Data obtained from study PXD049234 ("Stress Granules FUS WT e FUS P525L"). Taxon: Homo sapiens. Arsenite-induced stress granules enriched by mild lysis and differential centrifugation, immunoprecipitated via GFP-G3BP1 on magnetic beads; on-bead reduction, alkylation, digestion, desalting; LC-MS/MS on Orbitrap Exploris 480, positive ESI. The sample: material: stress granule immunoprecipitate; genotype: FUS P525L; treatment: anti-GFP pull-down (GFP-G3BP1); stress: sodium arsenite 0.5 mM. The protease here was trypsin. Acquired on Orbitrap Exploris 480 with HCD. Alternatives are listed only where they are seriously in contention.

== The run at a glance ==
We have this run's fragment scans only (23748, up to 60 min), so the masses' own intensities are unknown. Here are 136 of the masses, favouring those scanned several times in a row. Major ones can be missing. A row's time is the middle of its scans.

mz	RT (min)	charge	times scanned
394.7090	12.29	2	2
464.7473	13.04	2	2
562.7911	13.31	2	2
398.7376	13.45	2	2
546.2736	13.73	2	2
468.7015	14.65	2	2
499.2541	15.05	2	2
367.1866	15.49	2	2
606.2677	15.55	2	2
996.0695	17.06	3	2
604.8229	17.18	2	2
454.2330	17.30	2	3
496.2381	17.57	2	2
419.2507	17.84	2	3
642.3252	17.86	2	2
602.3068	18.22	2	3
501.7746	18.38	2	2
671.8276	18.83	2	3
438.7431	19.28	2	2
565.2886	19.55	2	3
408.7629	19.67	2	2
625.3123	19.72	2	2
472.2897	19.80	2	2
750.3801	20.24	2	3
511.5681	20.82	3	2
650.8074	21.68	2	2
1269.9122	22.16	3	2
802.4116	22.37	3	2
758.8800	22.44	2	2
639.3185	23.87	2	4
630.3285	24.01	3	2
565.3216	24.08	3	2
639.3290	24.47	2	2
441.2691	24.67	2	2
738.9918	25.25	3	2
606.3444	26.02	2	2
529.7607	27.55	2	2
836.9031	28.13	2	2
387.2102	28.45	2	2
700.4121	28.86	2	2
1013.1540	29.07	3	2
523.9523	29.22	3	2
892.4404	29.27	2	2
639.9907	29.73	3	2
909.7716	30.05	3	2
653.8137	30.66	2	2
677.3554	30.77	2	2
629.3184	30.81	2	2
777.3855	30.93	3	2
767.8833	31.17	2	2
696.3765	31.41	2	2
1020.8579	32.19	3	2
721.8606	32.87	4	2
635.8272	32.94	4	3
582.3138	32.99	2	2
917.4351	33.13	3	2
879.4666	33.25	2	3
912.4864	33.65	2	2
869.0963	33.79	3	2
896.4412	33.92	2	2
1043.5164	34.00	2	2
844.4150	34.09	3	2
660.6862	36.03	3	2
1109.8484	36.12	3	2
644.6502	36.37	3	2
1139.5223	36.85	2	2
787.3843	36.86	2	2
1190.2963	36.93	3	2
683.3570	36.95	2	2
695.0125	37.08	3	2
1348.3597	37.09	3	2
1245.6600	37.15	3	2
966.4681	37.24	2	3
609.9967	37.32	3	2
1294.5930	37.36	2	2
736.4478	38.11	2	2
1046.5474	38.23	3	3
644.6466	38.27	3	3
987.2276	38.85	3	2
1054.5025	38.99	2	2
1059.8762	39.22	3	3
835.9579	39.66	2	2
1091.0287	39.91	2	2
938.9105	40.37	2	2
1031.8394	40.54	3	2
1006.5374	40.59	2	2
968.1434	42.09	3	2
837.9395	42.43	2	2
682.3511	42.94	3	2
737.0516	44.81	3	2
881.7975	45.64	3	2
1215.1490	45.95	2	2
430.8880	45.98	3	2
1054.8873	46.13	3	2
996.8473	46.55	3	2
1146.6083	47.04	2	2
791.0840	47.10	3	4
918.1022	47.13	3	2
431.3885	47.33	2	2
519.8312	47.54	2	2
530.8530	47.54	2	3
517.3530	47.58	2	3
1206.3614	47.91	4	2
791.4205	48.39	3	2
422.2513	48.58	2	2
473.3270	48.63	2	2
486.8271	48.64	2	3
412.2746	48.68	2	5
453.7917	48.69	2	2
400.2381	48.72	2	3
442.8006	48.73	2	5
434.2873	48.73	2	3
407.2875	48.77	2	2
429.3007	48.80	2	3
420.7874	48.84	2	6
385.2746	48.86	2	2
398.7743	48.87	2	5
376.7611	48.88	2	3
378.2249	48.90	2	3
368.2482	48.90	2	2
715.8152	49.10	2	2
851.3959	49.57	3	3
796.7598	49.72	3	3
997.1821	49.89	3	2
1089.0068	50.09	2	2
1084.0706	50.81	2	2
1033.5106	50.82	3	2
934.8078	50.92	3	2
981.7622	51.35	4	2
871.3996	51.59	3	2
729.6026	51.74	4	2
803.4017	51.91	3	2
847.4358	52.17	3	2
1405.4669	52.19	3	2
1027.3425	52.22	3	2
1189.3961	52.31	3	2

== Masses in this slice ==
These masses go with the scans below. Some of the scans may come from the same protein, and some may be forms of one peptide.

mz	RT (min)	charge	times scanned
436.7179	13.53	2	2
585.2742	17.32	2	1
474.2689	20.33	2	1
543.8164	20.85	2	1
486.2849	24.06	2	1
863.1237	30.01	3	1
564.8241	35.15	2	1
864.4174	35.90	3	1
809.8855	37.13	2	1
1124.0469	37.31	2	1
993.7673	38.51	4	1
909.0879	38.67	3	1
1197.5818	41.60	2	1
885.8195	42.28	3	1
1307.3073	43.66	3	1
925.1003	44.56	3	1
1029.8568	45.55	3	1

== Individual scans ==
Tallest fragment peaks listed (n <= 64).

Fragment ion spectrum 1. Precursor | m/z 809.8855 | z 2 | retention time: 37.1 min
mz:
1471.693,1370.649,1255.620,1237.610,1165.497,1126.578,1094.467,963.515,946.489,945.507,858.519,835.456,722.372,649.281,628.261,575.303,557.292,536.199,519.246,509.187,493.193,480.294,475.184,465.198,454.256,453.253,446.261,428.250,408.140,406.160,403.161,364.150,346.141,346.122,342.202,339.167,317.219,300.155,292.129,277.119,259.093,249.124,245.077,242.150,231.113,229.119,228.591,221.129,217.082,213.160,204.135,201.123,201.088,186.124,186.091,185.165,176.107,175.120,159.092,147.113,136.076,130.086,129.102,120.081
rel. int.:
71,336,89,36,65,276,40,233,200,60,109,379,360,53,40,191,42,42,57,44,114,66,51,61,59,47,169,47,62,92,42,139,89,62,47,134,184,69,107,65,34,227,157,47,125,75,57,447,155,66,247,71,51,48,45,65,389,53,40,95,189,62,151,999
Assigned peaks:
y1 147.113
y2 204.135
y3 317.219
y4 446.261
y5 575.303
y6 722.372
y7 835.456
y8 963.515
y9 1126.578
y10 1255.620
y11 1370.649
y12 1471.693
b2 249.124
b3 364.150
b4 493.193
y1-18 129.102
y1-17 130.086
y2-18 186.124
y4-18 428.250
y5-18 557.292
y8-18 945.507
y8-17 946.489
y10-18 1237.610
b2-18 231.113
b3-18 346.141
b4-18 475.184
a2 221.129
a4 465.198
int. TD 217.082
int. QL 242.150
int. DE 245.077
int. EE 259.093
int. FE 277.119
int. YQ 292.129
int. ELG 300.155
int. TDE 346.122
int. FEE 406.160
int. DEY 408.140
int. TDEY 509.187
int. LFEE 519.246
int. DEYQ 536.199
imm F 120.081
imm Y 136.076
Peptide matches: {"FTDEYQLFEELGK": "99%"}
Protein: Calcium/calmodulin-dependent protein kinase type II subunit delta (CAMK2D, Q13557)

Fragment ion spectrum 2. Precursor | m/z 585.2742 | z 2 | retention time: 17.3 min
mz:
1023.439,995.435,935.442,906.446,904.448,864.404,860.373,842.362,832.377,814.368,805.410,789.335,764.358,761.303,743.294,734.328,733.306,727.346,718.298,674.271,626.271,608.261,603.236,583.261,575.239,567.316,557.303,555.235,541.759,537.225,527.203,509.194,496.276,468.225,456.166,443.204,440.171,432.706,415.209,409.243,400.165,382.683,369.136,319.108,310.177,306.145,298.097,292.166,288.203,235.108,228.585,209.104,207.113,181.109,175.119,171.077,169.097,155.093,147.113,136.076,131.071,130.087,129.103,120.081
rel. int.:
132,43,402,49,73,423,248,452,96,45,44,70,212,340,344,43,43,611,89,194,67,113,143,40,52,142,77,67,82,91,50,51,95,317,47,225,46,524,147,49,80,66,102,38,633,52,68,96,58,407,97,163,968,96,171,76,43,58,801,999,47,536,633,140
Assigned peaks:
y1 147.113
y2 310.177
y3 409.243
y4 496.276
y5 567.316
y6 727.346
y7 864.404
y7^2+ 432.706
y8 935.442
y8^2+ 468.225
y9^2+ 541.759
b2 235.108
b3 306.145
b4 443.204
b5 603.236
b6 674.271
b7 761.303
b8 860.373
b9 1023.439
y1-18 129.103
y1-17 130.087
y2-18 292.166
b7-18 743.294
b8-18 842.362
a2 207.113
a4 415.209
a5 575.239
a7 733.306
a8 832.377
int. AH-28 181.109
int. AH 209.104
int. HC[+57.0215] 298.097
int. C[+57.0215]AS 319.108
int. AHC[+57.0215] 369.136
int. AHC[+57.0215]A 440.171
int. HC[+57.0215]AS 456.166
imm F 120.081
imm Y 136.076
Peptide matches: {"SFAHC[+57.0215]ASVYK": "99%"}
Protein: Mitochondrial Rho GTPase 2 (RHOT2, Q8IXI1)

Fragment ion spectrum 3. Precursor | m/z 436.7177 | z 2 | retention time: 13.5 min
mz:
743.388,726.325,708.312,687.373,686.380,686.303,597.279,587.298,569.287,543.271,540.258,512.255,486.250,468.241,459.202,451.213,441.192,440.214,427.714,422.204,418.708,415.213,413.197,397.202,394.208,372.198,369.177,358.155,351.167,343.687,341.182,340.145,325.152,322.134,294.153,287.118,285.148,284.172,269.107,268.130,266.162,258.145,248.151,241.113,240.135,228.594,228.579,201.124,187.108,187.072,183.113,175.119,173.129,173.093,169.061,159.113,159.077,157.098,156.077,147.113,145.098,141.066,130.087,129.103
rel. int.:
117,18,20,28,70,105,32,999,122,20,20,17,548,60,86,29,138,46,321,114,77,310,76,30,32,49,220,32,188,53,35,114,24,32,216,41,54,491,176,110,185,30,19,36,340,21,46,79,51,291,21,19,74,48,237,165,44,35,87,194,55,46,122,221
Assigned peaks:
y1 147.113
y2 284.172
y3 415.213
y4 486.250
y5 587.298
y5^2+ 294.153
y6^2+ 343.687
y7 743.388
y7^2+ 372.198
b2 187.072
b7 726.325
y1-18 129.103
y1-17 130.087
y2-18 266.162
y3-18 397.202
y4-18 468.241
y5-18 569.287
y5-18^2+ 285.148
b2-18 169.061
b3-18 268.130
b4-18 369.177
b5-18 440.214
b7-18 708.312
a2 159.077
a3 258.145
precursor-18^2+ 427.714
int. TA-28 145.098
int. GV 157.098
int. TA 173.093
int. VT-28 173.129
int. VT-18 183.113
int. VT 201.124
int. MH-28 241.113
int. MH 269.107
int. AMH 340.145
int. TAMH 441.192
Peptide matches: {"EGVTAMHK": "99%"}
Protein: ATPase family AAA domain-containing protein 3A (ATAD3A, Q9NVI7) (or a close relative)

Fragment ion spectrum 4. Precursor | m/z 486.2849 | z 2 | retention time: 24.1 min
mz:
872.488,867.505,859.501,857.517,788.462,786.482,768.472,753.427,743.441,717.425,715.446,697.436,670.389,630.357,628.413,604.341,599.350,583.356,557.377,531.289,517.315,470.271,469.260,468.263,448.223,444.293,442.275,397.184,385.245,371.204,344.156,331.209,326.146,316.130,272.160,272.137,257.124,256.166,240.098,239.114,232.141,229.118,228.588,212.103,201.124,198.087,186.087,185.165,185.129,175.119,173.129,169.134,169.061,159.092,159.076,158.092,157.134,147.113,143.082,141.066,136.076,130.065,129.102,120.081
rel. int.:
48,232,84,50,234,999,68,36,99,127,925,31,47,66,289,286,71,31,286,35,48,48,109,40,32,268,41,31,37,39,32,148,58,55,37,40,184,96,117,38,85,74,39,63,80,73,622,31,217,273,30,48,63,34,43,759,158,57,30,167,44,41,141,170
Assigned peaks:
y1 175.119
y2 232.141
y3 331.209
y4 444.293
y5 557.377
y6 628.413
y7 715.446
y8 786.482
y9 857.517
b2 186.087
b3 257.124
b4 344.156
y7-18 697.436
y8-18 768.472
b2-17 169.061
b3-18 239.114
b3-17 240.098
b4-18 326.146
b5-18 397.184
a2 158.092
int. AS-18 141.066
int. AA 143.082
int. AL-28 157.134
int. AS 159.076
int. AL 185.129
int. SAL 272.160
int. SALL 385.245
Peptide matches: {"NAASALLVGR": "99%"}
Protein: GATOR2 complex protein WDR59 (WDR59, Q6PJI9)

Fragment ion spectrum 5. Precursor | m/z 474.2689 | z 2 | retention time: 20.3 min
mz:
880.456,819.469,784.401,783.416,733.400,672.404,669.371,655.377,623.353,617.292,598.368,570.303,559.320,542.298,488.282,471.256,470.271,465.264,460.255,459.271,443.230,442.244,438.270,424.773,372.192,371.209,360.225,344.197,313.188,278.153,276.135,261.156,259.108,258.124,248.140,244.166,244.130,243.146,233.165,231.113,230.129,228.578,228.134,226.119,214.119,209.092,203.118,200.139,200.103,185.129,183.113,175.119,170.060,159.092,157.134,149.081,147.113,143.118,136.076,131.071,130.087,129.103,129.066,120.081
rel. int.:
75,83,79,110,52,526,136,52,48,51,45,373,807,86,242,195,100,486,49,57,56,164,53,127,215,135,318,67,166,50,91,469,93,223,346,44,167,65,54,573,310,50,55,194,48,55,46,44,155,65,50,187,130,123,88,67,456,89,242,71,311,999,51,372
Assigned peaks:
y1 147.113
y2 261.156
y3 360.225
y4 488.282
y5 559.320
y6 672.404
y7 819.469
b2 276.135
b4 460.255
y1-18 129.103
y1-17 130.087
y2-18 243.146
y2-17 244.130
y4-18 470.271
y4-17 471.256
y5-17 542.298
y6-17 655.377
b2-18 258.124
b2-17 259.108
b3-18 371.209
b3-17 372.192
b4-18 442.244
b4-17 443.230
b5-18 570.303
b6-18 669.371
b7-18 783.416
b7-17 784.401
a2 248.140
precursor-18^2+ 465.264
int. LA-28 157.134
int. LA 185.129
int. AQ 200.103
int. QV-28 200.139
int. VN 214.119
int. QV 228.134
int. LAQ 313.188
imm F 120.081
Peptide matches: {"QFLAQVNK": "99%"}
Protein: 2'-5'-oligoadenylate synthase 3 (OAS3, Q9Y6K5)

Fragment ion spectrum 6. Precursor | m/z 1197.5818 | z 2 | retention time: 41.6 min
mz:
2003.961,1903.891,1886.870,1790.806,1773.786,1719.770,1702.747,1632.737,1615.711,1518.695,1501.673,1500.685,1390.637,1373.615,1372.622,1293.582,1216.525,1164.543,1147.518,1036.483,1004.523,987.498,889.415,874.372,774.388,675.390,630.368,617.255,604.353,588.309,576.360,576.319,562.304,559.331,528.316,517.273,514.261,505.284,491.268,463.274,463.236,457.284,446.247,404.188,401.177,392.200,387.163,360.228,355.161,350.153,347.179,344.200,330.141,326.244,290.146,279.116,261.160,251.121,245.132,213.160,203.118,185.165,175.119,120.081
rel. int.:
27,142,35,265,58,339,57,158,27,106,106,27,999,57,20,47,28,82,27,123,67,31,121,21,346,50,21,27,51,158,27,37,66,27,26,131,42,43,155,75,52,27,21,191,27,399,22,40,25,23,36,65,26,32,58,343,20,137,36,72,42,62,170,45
Assigned peaks:
y1 175.119
y2 290.146
y3 404.188
y4 517.273
y5 588.309
y6 774.388
y7 889.415
y8 1036.483
y9 1164.543
y10 1293.582
y11 1390.637
y12 1518.695
y13 1632.737
y14 1719.770
y15 1790.806
y16 1903.891
b2 279.116
b3 392.200
b4 491.268
b5 604.353
b6 675.390
b9 1004.523
y3-17 387.163
y9-17 1147.518
y11-18 1372.622
y11-17 1373.615
y12-18 1500.685
y12-17 1501.673
y13-17 1615.711
y14-17 1702.747
y15-17 1773.786
y16-17 1886.870
b9-17 987.498
a2 251.121
a4 463.274
a5 576.360
int. LV-28 185.165
int. LV 213.160
int. ML 245.132
int. LVL 326.244
int. SNQ 330.141
int. MLV 344.200
int. QPE 355.161
int. ASNQ 401.177
int. MLVL 457.284
int. PEQFD 617.255
imm F 120.081
Peptide matches: {"FMLVLASNQPEQFDWAINDR": "99%"}
Protein: ATPase family AAA domain-containing protein 3A (ATAD3A, Q9NVI7)

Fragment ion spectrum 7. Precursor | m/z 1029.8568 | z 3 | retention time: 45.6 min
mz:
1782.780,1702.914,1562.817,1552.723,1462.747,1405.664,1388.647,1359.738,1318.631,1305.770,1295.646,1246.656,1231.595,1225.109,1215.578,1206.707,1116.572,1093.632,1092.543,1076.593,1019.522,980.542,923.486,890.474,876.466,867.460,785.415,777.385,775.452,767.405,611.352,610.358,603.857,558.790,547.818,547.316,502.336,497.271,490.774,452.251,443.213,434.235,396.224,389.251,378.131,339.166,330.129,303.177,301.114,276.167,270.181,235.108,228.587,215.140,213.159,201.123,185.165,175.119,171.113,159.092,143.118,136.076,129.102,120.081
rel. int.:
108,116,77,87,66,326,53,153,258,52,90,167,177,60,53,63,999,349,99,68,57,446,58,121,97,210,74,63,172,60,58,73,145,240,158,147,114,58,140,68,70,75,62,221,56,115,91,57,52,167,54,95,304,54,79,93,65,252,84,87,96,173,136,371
Assigned peaks:
y1 175.119
y2 276.167
y3 389.251
y4 502.336
y6 775.452
y7 890.474
y8 1019.522
y9 1116.572
y9^2+ 558.790
y10 1231.595
y11 1318.631
y12 1405.664
y13 1552.723
y15 1782.780
b5 497.271
b6 610.358
b8 867.460
b9 980.542
b10 1093.632
b11 1206.707
b12 1305.770
y12-17 1388.647
b10-17 1076.593
a2 171.113
int. LV-28 185.165
int. LV 213.159
int. LT 215.140
int. FS 235.108
int. VDD 330.129
int. DDF 378.131
int. PANL 396.224
int. LVDD 443.213
imm F 120.081
Peptide matches: {"TPANLIQEIILVDDFSSDPEDC[+57.0215]LLLTR": "98%"}
Protein: Polypeptide N-acetylgalactosaminyltransferase 16 (GALNT16, Q8N428)

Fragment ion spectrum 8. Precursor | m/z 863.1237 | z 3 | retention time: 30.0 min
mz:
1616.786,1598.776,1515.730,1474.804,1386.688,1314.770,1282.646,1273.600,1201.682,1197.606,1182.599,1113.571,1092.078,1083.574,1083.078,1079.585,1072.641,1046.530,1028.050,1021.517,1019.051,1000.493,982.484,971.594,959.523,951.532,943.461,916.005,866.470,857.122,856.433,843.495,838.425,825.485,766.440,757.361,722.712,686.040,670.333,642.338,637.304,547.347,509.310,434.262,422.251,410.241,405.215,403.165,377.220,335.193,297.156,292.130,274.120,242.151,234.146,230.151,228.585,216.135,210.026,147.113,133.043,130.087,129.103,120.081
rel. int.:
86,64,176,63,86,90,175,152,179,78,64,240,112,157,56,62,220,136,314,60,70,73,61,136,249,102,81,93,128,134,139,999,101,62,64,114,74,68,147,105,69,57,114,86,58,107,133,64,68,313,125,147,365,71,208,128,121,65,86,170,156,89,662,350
Assigned peaks:
y1 147.113
y2 234.146
y3 335.193
y4 434.262
y5 547.347
y8 843.495
y8^2+ 422.251
y9 971.594
y10 1072.641
y11 1201.682
y12 1314.770
y13 1474.804
y16^2+ 866.470
y17^2+ 916.005
y18^2+ 959.523
y19^2+ 1028.050
y20^2+ 1092.078
b3 292.130
b4 405.215
b6 670.333
b7 757.361
b8 856.433
b9 943.461
b10 1000.493
b11 1113.571
b12 1273.600
b12^2+ 637.304
b13 1386.688
b14 1515.730
b15 1616.786
y1-18 129.103
y1-17 130.087
y2-18 216.135
y8-18 825.485
y19-18^2+ 1019.051
y20-18^2+ 1083.078
y20-17^2+ 1083.574
b3-18 274.120
b8-18 838.425
b10-18 982.484
b15-18 1598.776
a4 377.220
a6 642.338
precursor-18^3+ 857.122
int. TK 230.151
int. IQ 242.151
int. PAQ 297.156
int. C[+57.0215]LE 403.165
int. PAQL 410.241
int. PAQLV 509.310
imm F 120.081
imm C(cam) 133.043
Peptide matches: {"GSFIQHSVSGLC[+57.0215]LETKPAQLVTSK": "99%"}
Protein: Polypeptide N-acetylgalactosaminyltransferase 16 (GALNT16, Q8N428)

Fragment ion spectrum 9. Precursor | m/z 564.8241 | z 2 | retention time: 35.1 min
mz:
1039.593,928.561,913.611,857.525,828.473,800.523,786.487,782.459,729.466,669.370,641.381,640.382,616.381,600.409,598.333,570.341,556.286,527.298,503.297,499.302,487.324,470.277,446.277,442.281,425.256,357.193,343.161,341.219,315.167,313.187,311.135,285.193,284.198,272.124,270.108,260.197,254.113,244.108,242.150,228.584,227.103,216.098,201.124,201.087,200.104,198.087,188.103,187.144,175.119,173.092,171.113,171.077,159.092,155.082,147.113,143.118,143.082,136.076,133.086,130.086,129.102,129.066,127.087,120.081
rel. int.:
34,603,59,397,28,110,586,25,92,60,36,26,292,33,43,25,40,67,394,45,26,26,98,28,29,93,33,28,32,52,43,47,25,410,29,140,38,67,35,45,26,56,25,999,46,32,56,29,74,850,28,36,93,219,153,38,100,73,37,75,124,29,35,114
Assigned peaks:
y1 147.113
y2 260.197
y3 446.277
y4 503.297
y5 616.381
y6 729.466
y7 786.487
y8 857.525
y9 928.561
b2 201.087
b3 272.124
b4 343.161
y1-18 129.102
y1-17 130.086
y10-18 1039.593
b3-18 254.113
a2 173.092
a4 315.167
int. AG 129.066
int. AA 143.082
int. GL-28 143.118
int. GL 171.113
int. AAG 200.104
int. AGL 242.150
int. GW 244.108
int. GLI 284.198
int. AAGL 313.187
int. GLIG 341.219
int. IGW 357.193
int. LIGW 470.277
imm W 159.092
Peptide matches: {"AEAAGLIGWLK": "99%"}
Protein: Nucleolar pre-ribosomal-associated protein 1 (URB1, O60287)

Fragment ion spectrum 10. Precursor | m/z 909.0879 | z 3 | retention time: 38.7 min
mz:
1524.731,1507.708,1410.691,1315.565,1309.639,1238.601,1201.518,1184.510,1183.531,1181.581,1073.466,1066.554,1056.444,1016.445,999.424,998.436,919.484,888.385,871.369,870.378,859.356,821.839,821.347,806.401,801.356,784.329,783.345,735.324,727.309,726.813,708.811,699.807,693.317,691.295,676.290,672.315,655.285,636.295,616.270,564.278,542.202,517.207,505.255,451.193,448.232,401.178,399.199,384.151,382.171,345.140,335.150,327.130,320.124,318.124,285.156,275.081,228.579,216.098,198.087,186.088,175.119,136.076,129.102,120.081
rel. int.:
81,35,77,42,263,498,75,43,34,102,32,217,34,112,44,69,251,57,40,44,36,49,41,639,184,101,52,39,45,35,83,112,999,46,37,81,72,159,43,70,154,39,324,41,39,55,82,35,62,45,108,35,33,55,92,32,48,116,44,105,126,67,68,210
Assigned peaks:
y1 175.119
y2 335.150
y3 448.232
y4 505.255
y5 636.295
y6 693.317
y7 806.401
y8 919.484
y9 1066.554
y10 1181.581
y11 1238.601
y12 1309.639
y13 1410.691
y14 1524.731
b2 186.088
b3 285.156
b4 399.199
b6 672.315
b7 801.356
b8 888.385
b9 1016.445
b10 1073.466
b11 1201.518
b12 1315.565
y2-17 318.124
y6-17 676.290
y14-17 1507.708
b4-17 382.171
b5-17 542.202
b6-17 655.285
b7-18 783.345
b7-17 784.329
b8-18 870.378
b8-17 871.369
b9-18 998.436
b9-17 999.424
b10-17 1056.444
b11-17 1184.510
int. SQ-18 198.087
int. SQ 216.098
int. NC[+57.0215] 275.081
int. GDF 320.124
int. ESQ-18 327.130
int. ESQ 345.140
int. SQGQ 401.178
int. NC[+57.0215]LE 517.207
imm F 120.081
Peptide matches: {"QGVNC[+57.0215]LESQGQNTAGDFLLGMGIC[+57.0215]R": "99%"}
Protein: Polypeptide N-acetylgalactosaminyltransferase 16 (GALNT16, Q8N428)

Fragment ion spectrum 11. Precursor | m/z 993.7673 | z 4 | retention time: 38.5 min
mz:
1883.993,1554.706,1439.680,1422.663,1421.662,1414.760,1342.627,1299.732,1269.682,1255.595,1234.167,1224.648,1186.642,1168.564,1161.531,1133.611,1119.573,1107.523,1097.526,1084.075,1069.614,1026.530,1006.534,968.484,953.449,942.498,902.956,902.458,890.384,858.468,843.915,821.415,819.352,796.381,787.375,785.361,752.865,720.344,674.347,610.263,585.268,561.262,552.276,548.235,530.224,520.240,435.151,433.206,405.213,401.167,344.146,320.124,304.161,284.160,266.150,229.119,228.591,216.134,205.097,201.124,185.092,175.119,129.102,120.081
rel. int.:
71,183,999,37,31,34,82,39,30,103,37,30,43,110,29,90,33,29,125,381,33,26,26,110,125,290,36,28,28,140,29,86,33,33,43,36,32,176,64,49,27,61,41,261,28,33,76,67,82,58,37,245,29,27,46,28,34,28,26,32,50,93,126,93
Assigned peaks:
y1 175.119
y7 858.468
y10 1186.642
y11 1299.732
y12 1414.760
y17 1883.993
y17^2+ 942.498
y20^2+ 1084.075
y21^2+ 1133.611
y30^3+ 1006.534
b8 785.361
b10 953.449
b12 1107.523
b17^2+ 752.865
b18^2+ 796.381
b20^2+ 902.458
b7-18^2+ 304.161
b18-18^2+ 787.375
b19-18^2+ 843.915
int. PAP 266.150
int. VPS 284.160
int. PGMALD 585.268
int. PPSC[+57.0215]PA 610.263
b20^2+ isotope 902.956
Peptide matches: {"AGSKPPSC[+57.0215]PAPGPTGAASIVPSVPGMALDLSQIPTKELDR selected as M+2": "90%"}
Protein: 2'-5'-oligoadenylate synthase 3 (OAS3, Q9Y6K5)

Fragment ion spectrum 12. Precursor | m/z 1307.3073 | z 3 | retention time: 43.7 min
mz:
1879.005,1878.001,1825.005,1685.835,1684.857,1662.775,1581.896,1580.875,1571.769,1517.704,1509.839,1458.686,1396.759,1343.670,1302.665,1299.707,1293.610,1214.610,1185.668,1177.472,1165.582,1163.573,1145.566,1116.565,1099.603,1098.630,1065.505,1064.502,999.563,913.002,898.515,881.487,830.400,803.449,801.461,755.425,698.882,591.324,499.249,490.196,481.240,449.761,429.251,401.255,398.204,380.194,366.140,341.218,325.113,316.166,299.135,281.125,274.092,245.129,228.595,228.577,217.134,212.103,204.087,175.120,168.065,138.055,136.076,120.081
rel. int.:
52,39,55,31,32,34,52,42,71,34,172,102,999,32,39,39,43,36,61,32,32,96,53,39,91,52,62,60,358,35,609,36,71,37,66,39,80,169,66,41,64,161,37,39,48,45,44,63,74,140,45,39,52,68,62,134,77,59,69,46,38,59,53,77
Assigned peaks:
y1 175.120
y5 591.324
y7 801.461
y8 898.515
y8^2+ 449.761
y9 999.563
y10 1098.630
y11 1185.668
y12 1299.707
y13 1396.759
y13^2+ 698.882
y14 1509.839
y14^2+ 755.425
y15 1580.875
y17 1825.005
y17^2+ 913.002
b3 341.218
b7 830.400
b9 1064.502
b10 1163.573
y8-17 881.487
b10-18 1145.566
b13-17 1517.704
int. NP 212.103
int. PF-28 217.134
int. PF 245.129
int. SNP-18 281.125
int. SNP 299.135
int. PFA 316.166
int. PNSV 398.204
int. PFAL 429.251
int. SC[+57.0215]LE 490.196
int. PNSVT 499.249
imm F 120.081
b9 isotope 1065.505
Peptide matches: {"QLVSC[+57.0215]LESFVNQEDSASSNPFALPNSVTPPLPTFAR": "90%"}
Protein: GATOR2 complex protein WDR59 (WDR59, Q6PJI9)
Probably co-isolated: FFQSFSDALIDEDPQAALEELTK, charge 2, m/z 1307.64; its peaks: y7 803.449, y10 1099.603, y12 1343.670, y14 1571.769, y15 1684.857

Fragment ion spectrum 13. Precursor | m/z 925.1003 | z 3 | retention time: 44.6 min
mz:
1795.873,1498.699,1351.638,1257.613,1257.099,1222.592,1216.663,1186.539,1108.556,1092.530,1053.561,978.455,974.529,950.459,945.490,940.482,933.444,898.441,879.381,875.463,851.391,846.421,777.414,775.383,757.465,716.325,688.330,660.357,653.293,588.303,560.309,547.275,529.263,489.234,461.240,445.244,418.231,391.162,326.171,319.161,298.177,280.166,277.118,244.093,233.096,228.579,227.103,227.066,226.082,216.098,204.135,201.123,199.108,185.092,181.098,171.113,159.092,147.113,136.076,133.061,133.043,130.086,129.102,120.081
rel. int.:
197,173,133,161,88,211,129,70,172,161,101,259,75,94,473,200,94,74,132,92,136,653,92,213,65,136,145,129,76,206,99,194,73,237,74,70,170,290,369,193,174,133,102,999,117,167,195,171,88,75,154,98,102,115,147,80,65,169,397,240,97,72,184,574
Assigned peaks:
y1 147.113
y7 777.414
y8 940.482
y9 1053.561
y18^2+ 1092.530
y21^2+ 1257.099
b10 1186.539
y1-18 129.102
y1-17 130.086
y4-17^2+ 201.123
a2 233.096
imm C(cam) 133.043
imm Y 136.076
Peptide matches: {"EMTEVPRVEDLC[+57.0215]C[+57.0215]TLYDMLASIK": "90%"}
Protein: Activating signal cointegrator 1 complex subunit 3 (ASCC3, Q8N3C0)
Probably co-isolated: DQFPEVYVPTVFENYVADIEVDGK, charge 3, m/z 925.11; its peaks: y2 204.135, b2 244.093, y3 319.161, b3 391.162, y4 418.231, y5 547.275, y6 660.357, b6 716.325, y7 775.383, y8 846.421, b7 879.381, y9 945.490, b8 978.455, y10 1108.556, y11 1222.592, y12 1351.638, y13 1498.699, y16 1795.873

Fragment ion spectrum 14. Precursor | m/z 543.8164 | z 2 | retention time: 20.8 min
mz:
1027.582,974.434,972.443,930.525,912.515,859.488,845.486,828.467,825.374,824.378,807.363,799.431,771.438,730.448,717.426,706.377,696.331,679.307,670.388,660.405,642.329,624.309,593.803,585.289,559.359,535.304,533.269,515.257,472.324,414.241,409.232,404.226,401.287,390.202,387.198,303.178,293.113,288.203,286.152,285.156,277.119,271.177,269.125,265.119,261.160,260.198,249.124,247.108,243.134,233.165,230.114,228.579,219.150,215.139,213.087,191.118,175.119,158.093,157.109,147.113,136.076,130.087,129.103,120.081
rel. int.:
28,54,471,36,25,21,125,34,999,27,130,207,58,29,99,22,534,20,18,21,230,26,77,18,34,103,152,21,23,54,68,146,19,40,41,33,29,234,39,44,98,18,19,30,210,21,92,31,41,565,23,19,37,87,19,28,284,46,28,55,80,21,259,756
Assigned peaks:
y1 175.119
y2 288.203
y6 730.448
y7 859.488
y8 930.525
b6 670.388
b7 799.431
b8 912.515
y1-18 157.109
y1-17 158.093
y2-17 271.177
a7 771.438
precursor-17^2+ 535.304
Peptide matches: {"RAEIISEIR": "90%"}
Protein: 2'-5'-oligoadenylate synthase 3 (OAS3, Q9Y6K5)
Probably co-isolated: IFEYETQR, charge 2, m/z 543.27; its peaks: b2 261.160, y2 303.178, b3 390.202, y3 404.226, y4 533.269, y5 696.331, y6 825.374, y7 972.443

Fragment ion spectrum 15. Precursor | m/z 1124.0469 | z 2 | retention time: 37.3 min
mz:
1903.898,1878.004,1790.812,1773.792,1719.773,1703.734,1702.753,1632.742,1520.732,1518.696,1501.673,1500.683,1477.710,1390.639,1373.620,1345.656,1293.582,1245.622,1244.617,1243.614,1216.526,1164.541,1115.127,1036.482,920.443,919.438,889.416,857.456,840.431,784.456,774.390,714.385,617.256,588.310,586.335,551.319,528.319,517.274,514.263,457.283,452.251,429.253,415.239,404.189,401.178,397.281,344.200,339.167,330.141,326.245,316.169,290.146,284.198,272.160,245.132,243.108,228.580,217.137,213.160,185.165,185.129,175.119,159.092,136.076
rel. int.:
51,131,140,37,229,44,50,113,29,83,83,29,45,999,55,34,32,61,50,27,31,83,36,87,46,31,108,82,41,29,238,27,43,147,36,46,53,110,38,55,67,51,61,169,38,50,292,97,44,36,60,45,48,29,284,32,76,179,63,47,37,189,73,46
Relative to scan 6, the neutral mass is about 147.07 Da lighter. Recurring here: scan 6's y9, y10, y11, y12, y13, y14, y15 and y16. Moved by the same mass: scan 6's b3 to 245.132 (b2 here), b4 to 344.200 (b3 here), b5 to 457.283 (b4 here), b6 to 528.319 (b5 here), b9 to 857.456 (b8 here).
Assigned peaks:
y1 175.119
y2 290.146
y3 404.189
y4 517.274
y5 588.310
y6 774.390
y7 889.416
y8 1036.482
y9 1164.541
y10 1293.582
y11 1390.639
y12 1518.696
y13 1632.742
y14 1719.773
y15 1790.812
y16 1903.898
b2 245.132
b3 344.200
b4 457.283
b5 528.319
b8 857.456
y11-17 1373.620
y12-18 1500.683
y12-17 1501.673
y14-17 1702.753
y15-17 1773.792
b8-17 840.431
a2 217.137
int. LA 185.129
int. LV-28 185.165
int. LV 213.160
int. NQ 243.108
int. LAS 272.160
int. VLA 284.198
int. LVL 326.245
int. SNQ 330.141
int. LVLA 397.281
int. ASNQ 401.178
int. PEQFD 617.256
imm W 159.092
Peptide matches: {"MLVLASNQPEQFDWAINDR": "99%"}
Protein: ATPase family AAA domain-containing protein 3A (ATAD3A, Q9NVI7)

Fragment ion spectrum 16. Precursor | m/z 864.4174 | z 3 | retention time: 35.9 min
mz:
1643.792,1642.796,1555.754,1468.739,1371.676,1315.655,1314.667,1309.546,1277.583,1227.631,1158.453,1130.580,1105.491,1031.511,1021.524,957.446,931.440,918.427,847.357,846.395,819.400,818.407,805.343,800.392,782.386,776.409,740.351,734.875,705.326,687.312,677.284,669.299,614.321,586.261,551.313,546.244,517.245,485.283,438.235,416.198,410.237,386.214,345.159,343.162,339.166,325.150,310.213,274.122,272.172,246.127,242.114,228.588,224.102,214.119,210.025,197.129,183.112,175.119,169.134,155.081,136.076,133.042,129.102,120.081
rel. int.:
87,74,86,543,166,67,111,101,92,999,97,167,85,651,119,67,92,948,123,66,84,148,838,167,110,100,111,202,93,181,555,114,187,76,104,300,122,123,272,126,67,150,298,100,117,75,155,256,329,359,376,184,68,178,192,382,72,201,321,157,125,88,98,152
Assigned peaks:
y1 175.119
y2 272.172
y3 386.214
y4 546.244
y5 677.284
y6 805.343
y7 918.427
y8 1031.511
y9 1130.580
y10 1227.631
y10^2+ 614.321
y11 1314.667
y12 1371.676
y13 1468.739
y13^2+ 734.875
y15 1642.796
b2 274.122
b3 345.159
b4 416.198
b5 517.245
b7 705.326
b8 818.407
b13 1277.583
b6-18 586.261
b7-18 687.312
b8-18 800.392
b9-18 931.440
b11-18 1105.491
a1 133.042
a2 246.127
int. PG 155.081
int. PV-28 169.134
int. PV 197.129
int. SPG-18 224.102
int. SPG 242.114
int. PVI 310.213
int. PGSP 339.166
int. PGSPV 438.235
y15 isotope 1643.792
Peptide matches: {"C[+57.0215]LAATSTLMSSPGSPVILQMC[+57.0215]NPR": "99%"}
Protein: Polypeptide N-acetylgalactosaminyltransferase 16 (GALNT16, Q8N428)

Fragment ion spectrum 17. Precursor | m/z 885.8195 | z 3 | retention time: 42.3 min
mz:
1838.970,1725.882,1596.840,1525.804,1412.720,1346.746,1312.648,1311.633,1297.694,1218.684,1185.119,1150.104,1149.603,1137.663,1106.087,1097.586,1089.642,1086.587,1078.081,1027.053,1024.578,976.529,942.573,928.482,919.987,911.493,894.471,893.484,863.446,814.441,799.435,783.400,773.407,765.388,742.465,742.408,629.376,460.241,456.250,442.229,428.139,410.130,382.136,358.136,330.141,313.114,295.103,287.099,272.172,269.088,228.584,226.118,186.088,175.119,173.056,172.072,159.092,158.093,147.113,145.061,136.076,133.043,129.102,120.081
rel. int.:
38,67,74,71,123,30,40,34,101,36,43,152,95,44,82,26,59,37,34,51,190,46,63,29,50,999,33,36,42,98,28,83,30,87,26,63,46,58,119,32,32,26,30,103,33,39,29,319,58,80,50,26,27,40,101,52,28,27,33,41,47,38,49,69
Assigned peaks:
y1 175.119
y5 629.376
y6 742.465
y8 942.573
y9 1089.642
y10 1218.684
y11 1346.746
b7 742.408
y1-17 158.093
imm F 120.081
Peptide matches: {"KSDQLGLPQTLQQEFSLINVQIR": "90%"}
Protein: GATOR2 complex protein WDR59 (WDR59, Q6PJI9)

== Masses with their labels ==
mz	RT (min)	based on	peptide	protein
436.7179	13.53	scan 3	EGVTAMHK	ATAD3A (or a close relative)
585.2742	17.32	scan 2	SFAHC[+57.0215]ASVYK	RHOT2
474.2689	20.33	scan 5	QFLAQVNK	OAS3
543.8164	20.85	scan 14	RAEIISEIR	OAS3
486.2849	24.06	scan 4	NAASALLVGR	WDR59
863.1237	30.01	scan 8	GSFIQHSVSGLC[+57.0215]LETKPAQLVTSK	GALNT16
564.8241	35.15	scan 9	AEAAGLIGWLK	URB1
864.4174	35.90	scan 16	C[+57.0215]LAATSTLMSSPGSPVILQMC[+57.0215]NPR	GALNT16
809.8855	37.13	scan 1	FTDEYQLFEELGK	CAMK2D
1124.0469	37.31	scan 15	MLVLASNQPEQFDWAINDR	ATAD3A
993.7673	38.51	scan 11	AGSKPPSC[+57.0215]PAPGPTGAASIVPSVPGMALDLSQIPTKELDR selected as M+2	OAS3
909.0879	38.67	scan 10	QGVNC[+57.0215]LESQGQNTAGDFLLGMGIC[+57.0215]R	GALNT16
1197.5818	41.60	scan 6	FMLVLASNQPEQFDWAINDR	ATAD3A
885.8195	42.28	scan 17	KSDQLGLPQTLQQEFSLINVQIR	WDR59
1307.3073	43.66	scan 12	QLVSC[+57.0215]LESFVNQEDSASSNPFALPNSVTPPLPTFAR	WDR59
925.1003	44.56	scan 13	EMTEVPRVEDLC[+57.0215]C[+57.0215]TLYDMLASIK	ASCC3
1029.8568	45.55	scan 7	TPANLIQEIILVDDFSSDPEDC[+57.0215]LLLTR	GALNT16

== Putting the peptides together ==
- Scans 3, 6 and 15: 3 peptides of ATPase family AAA domain-containing protein 3A (ATAD3A, Q9NVI7). These scans cover residues 387-394 and 447-466 of its 586 residues. 1 of the peptides could also come from a close relative.
- Scans 4, 12 and 17: 3 peptides of GATOR2 complex protein WDR59 (WDR59, Q6PJI9). These scans cover residues 381-403, 486-521 and 680-689 of its 974 residues.
- Scans 5, 11 and 14: 3 peptides of 2'-5'-oligoadenylate synthase 3 (OAS3, Q9Y6K5). These scans cover residues 379-418, 768-775 and 836-844 of its 1087 residues.
- Scans 7, 8, 10 and 16: 4 peptides of Polypeptide N-acetylgalactosaminyltransferase 16 (GALNT16, Q8N428). These scans cover residues 150-176, 437-461, 486-509 and 519-542 of its 558 residues.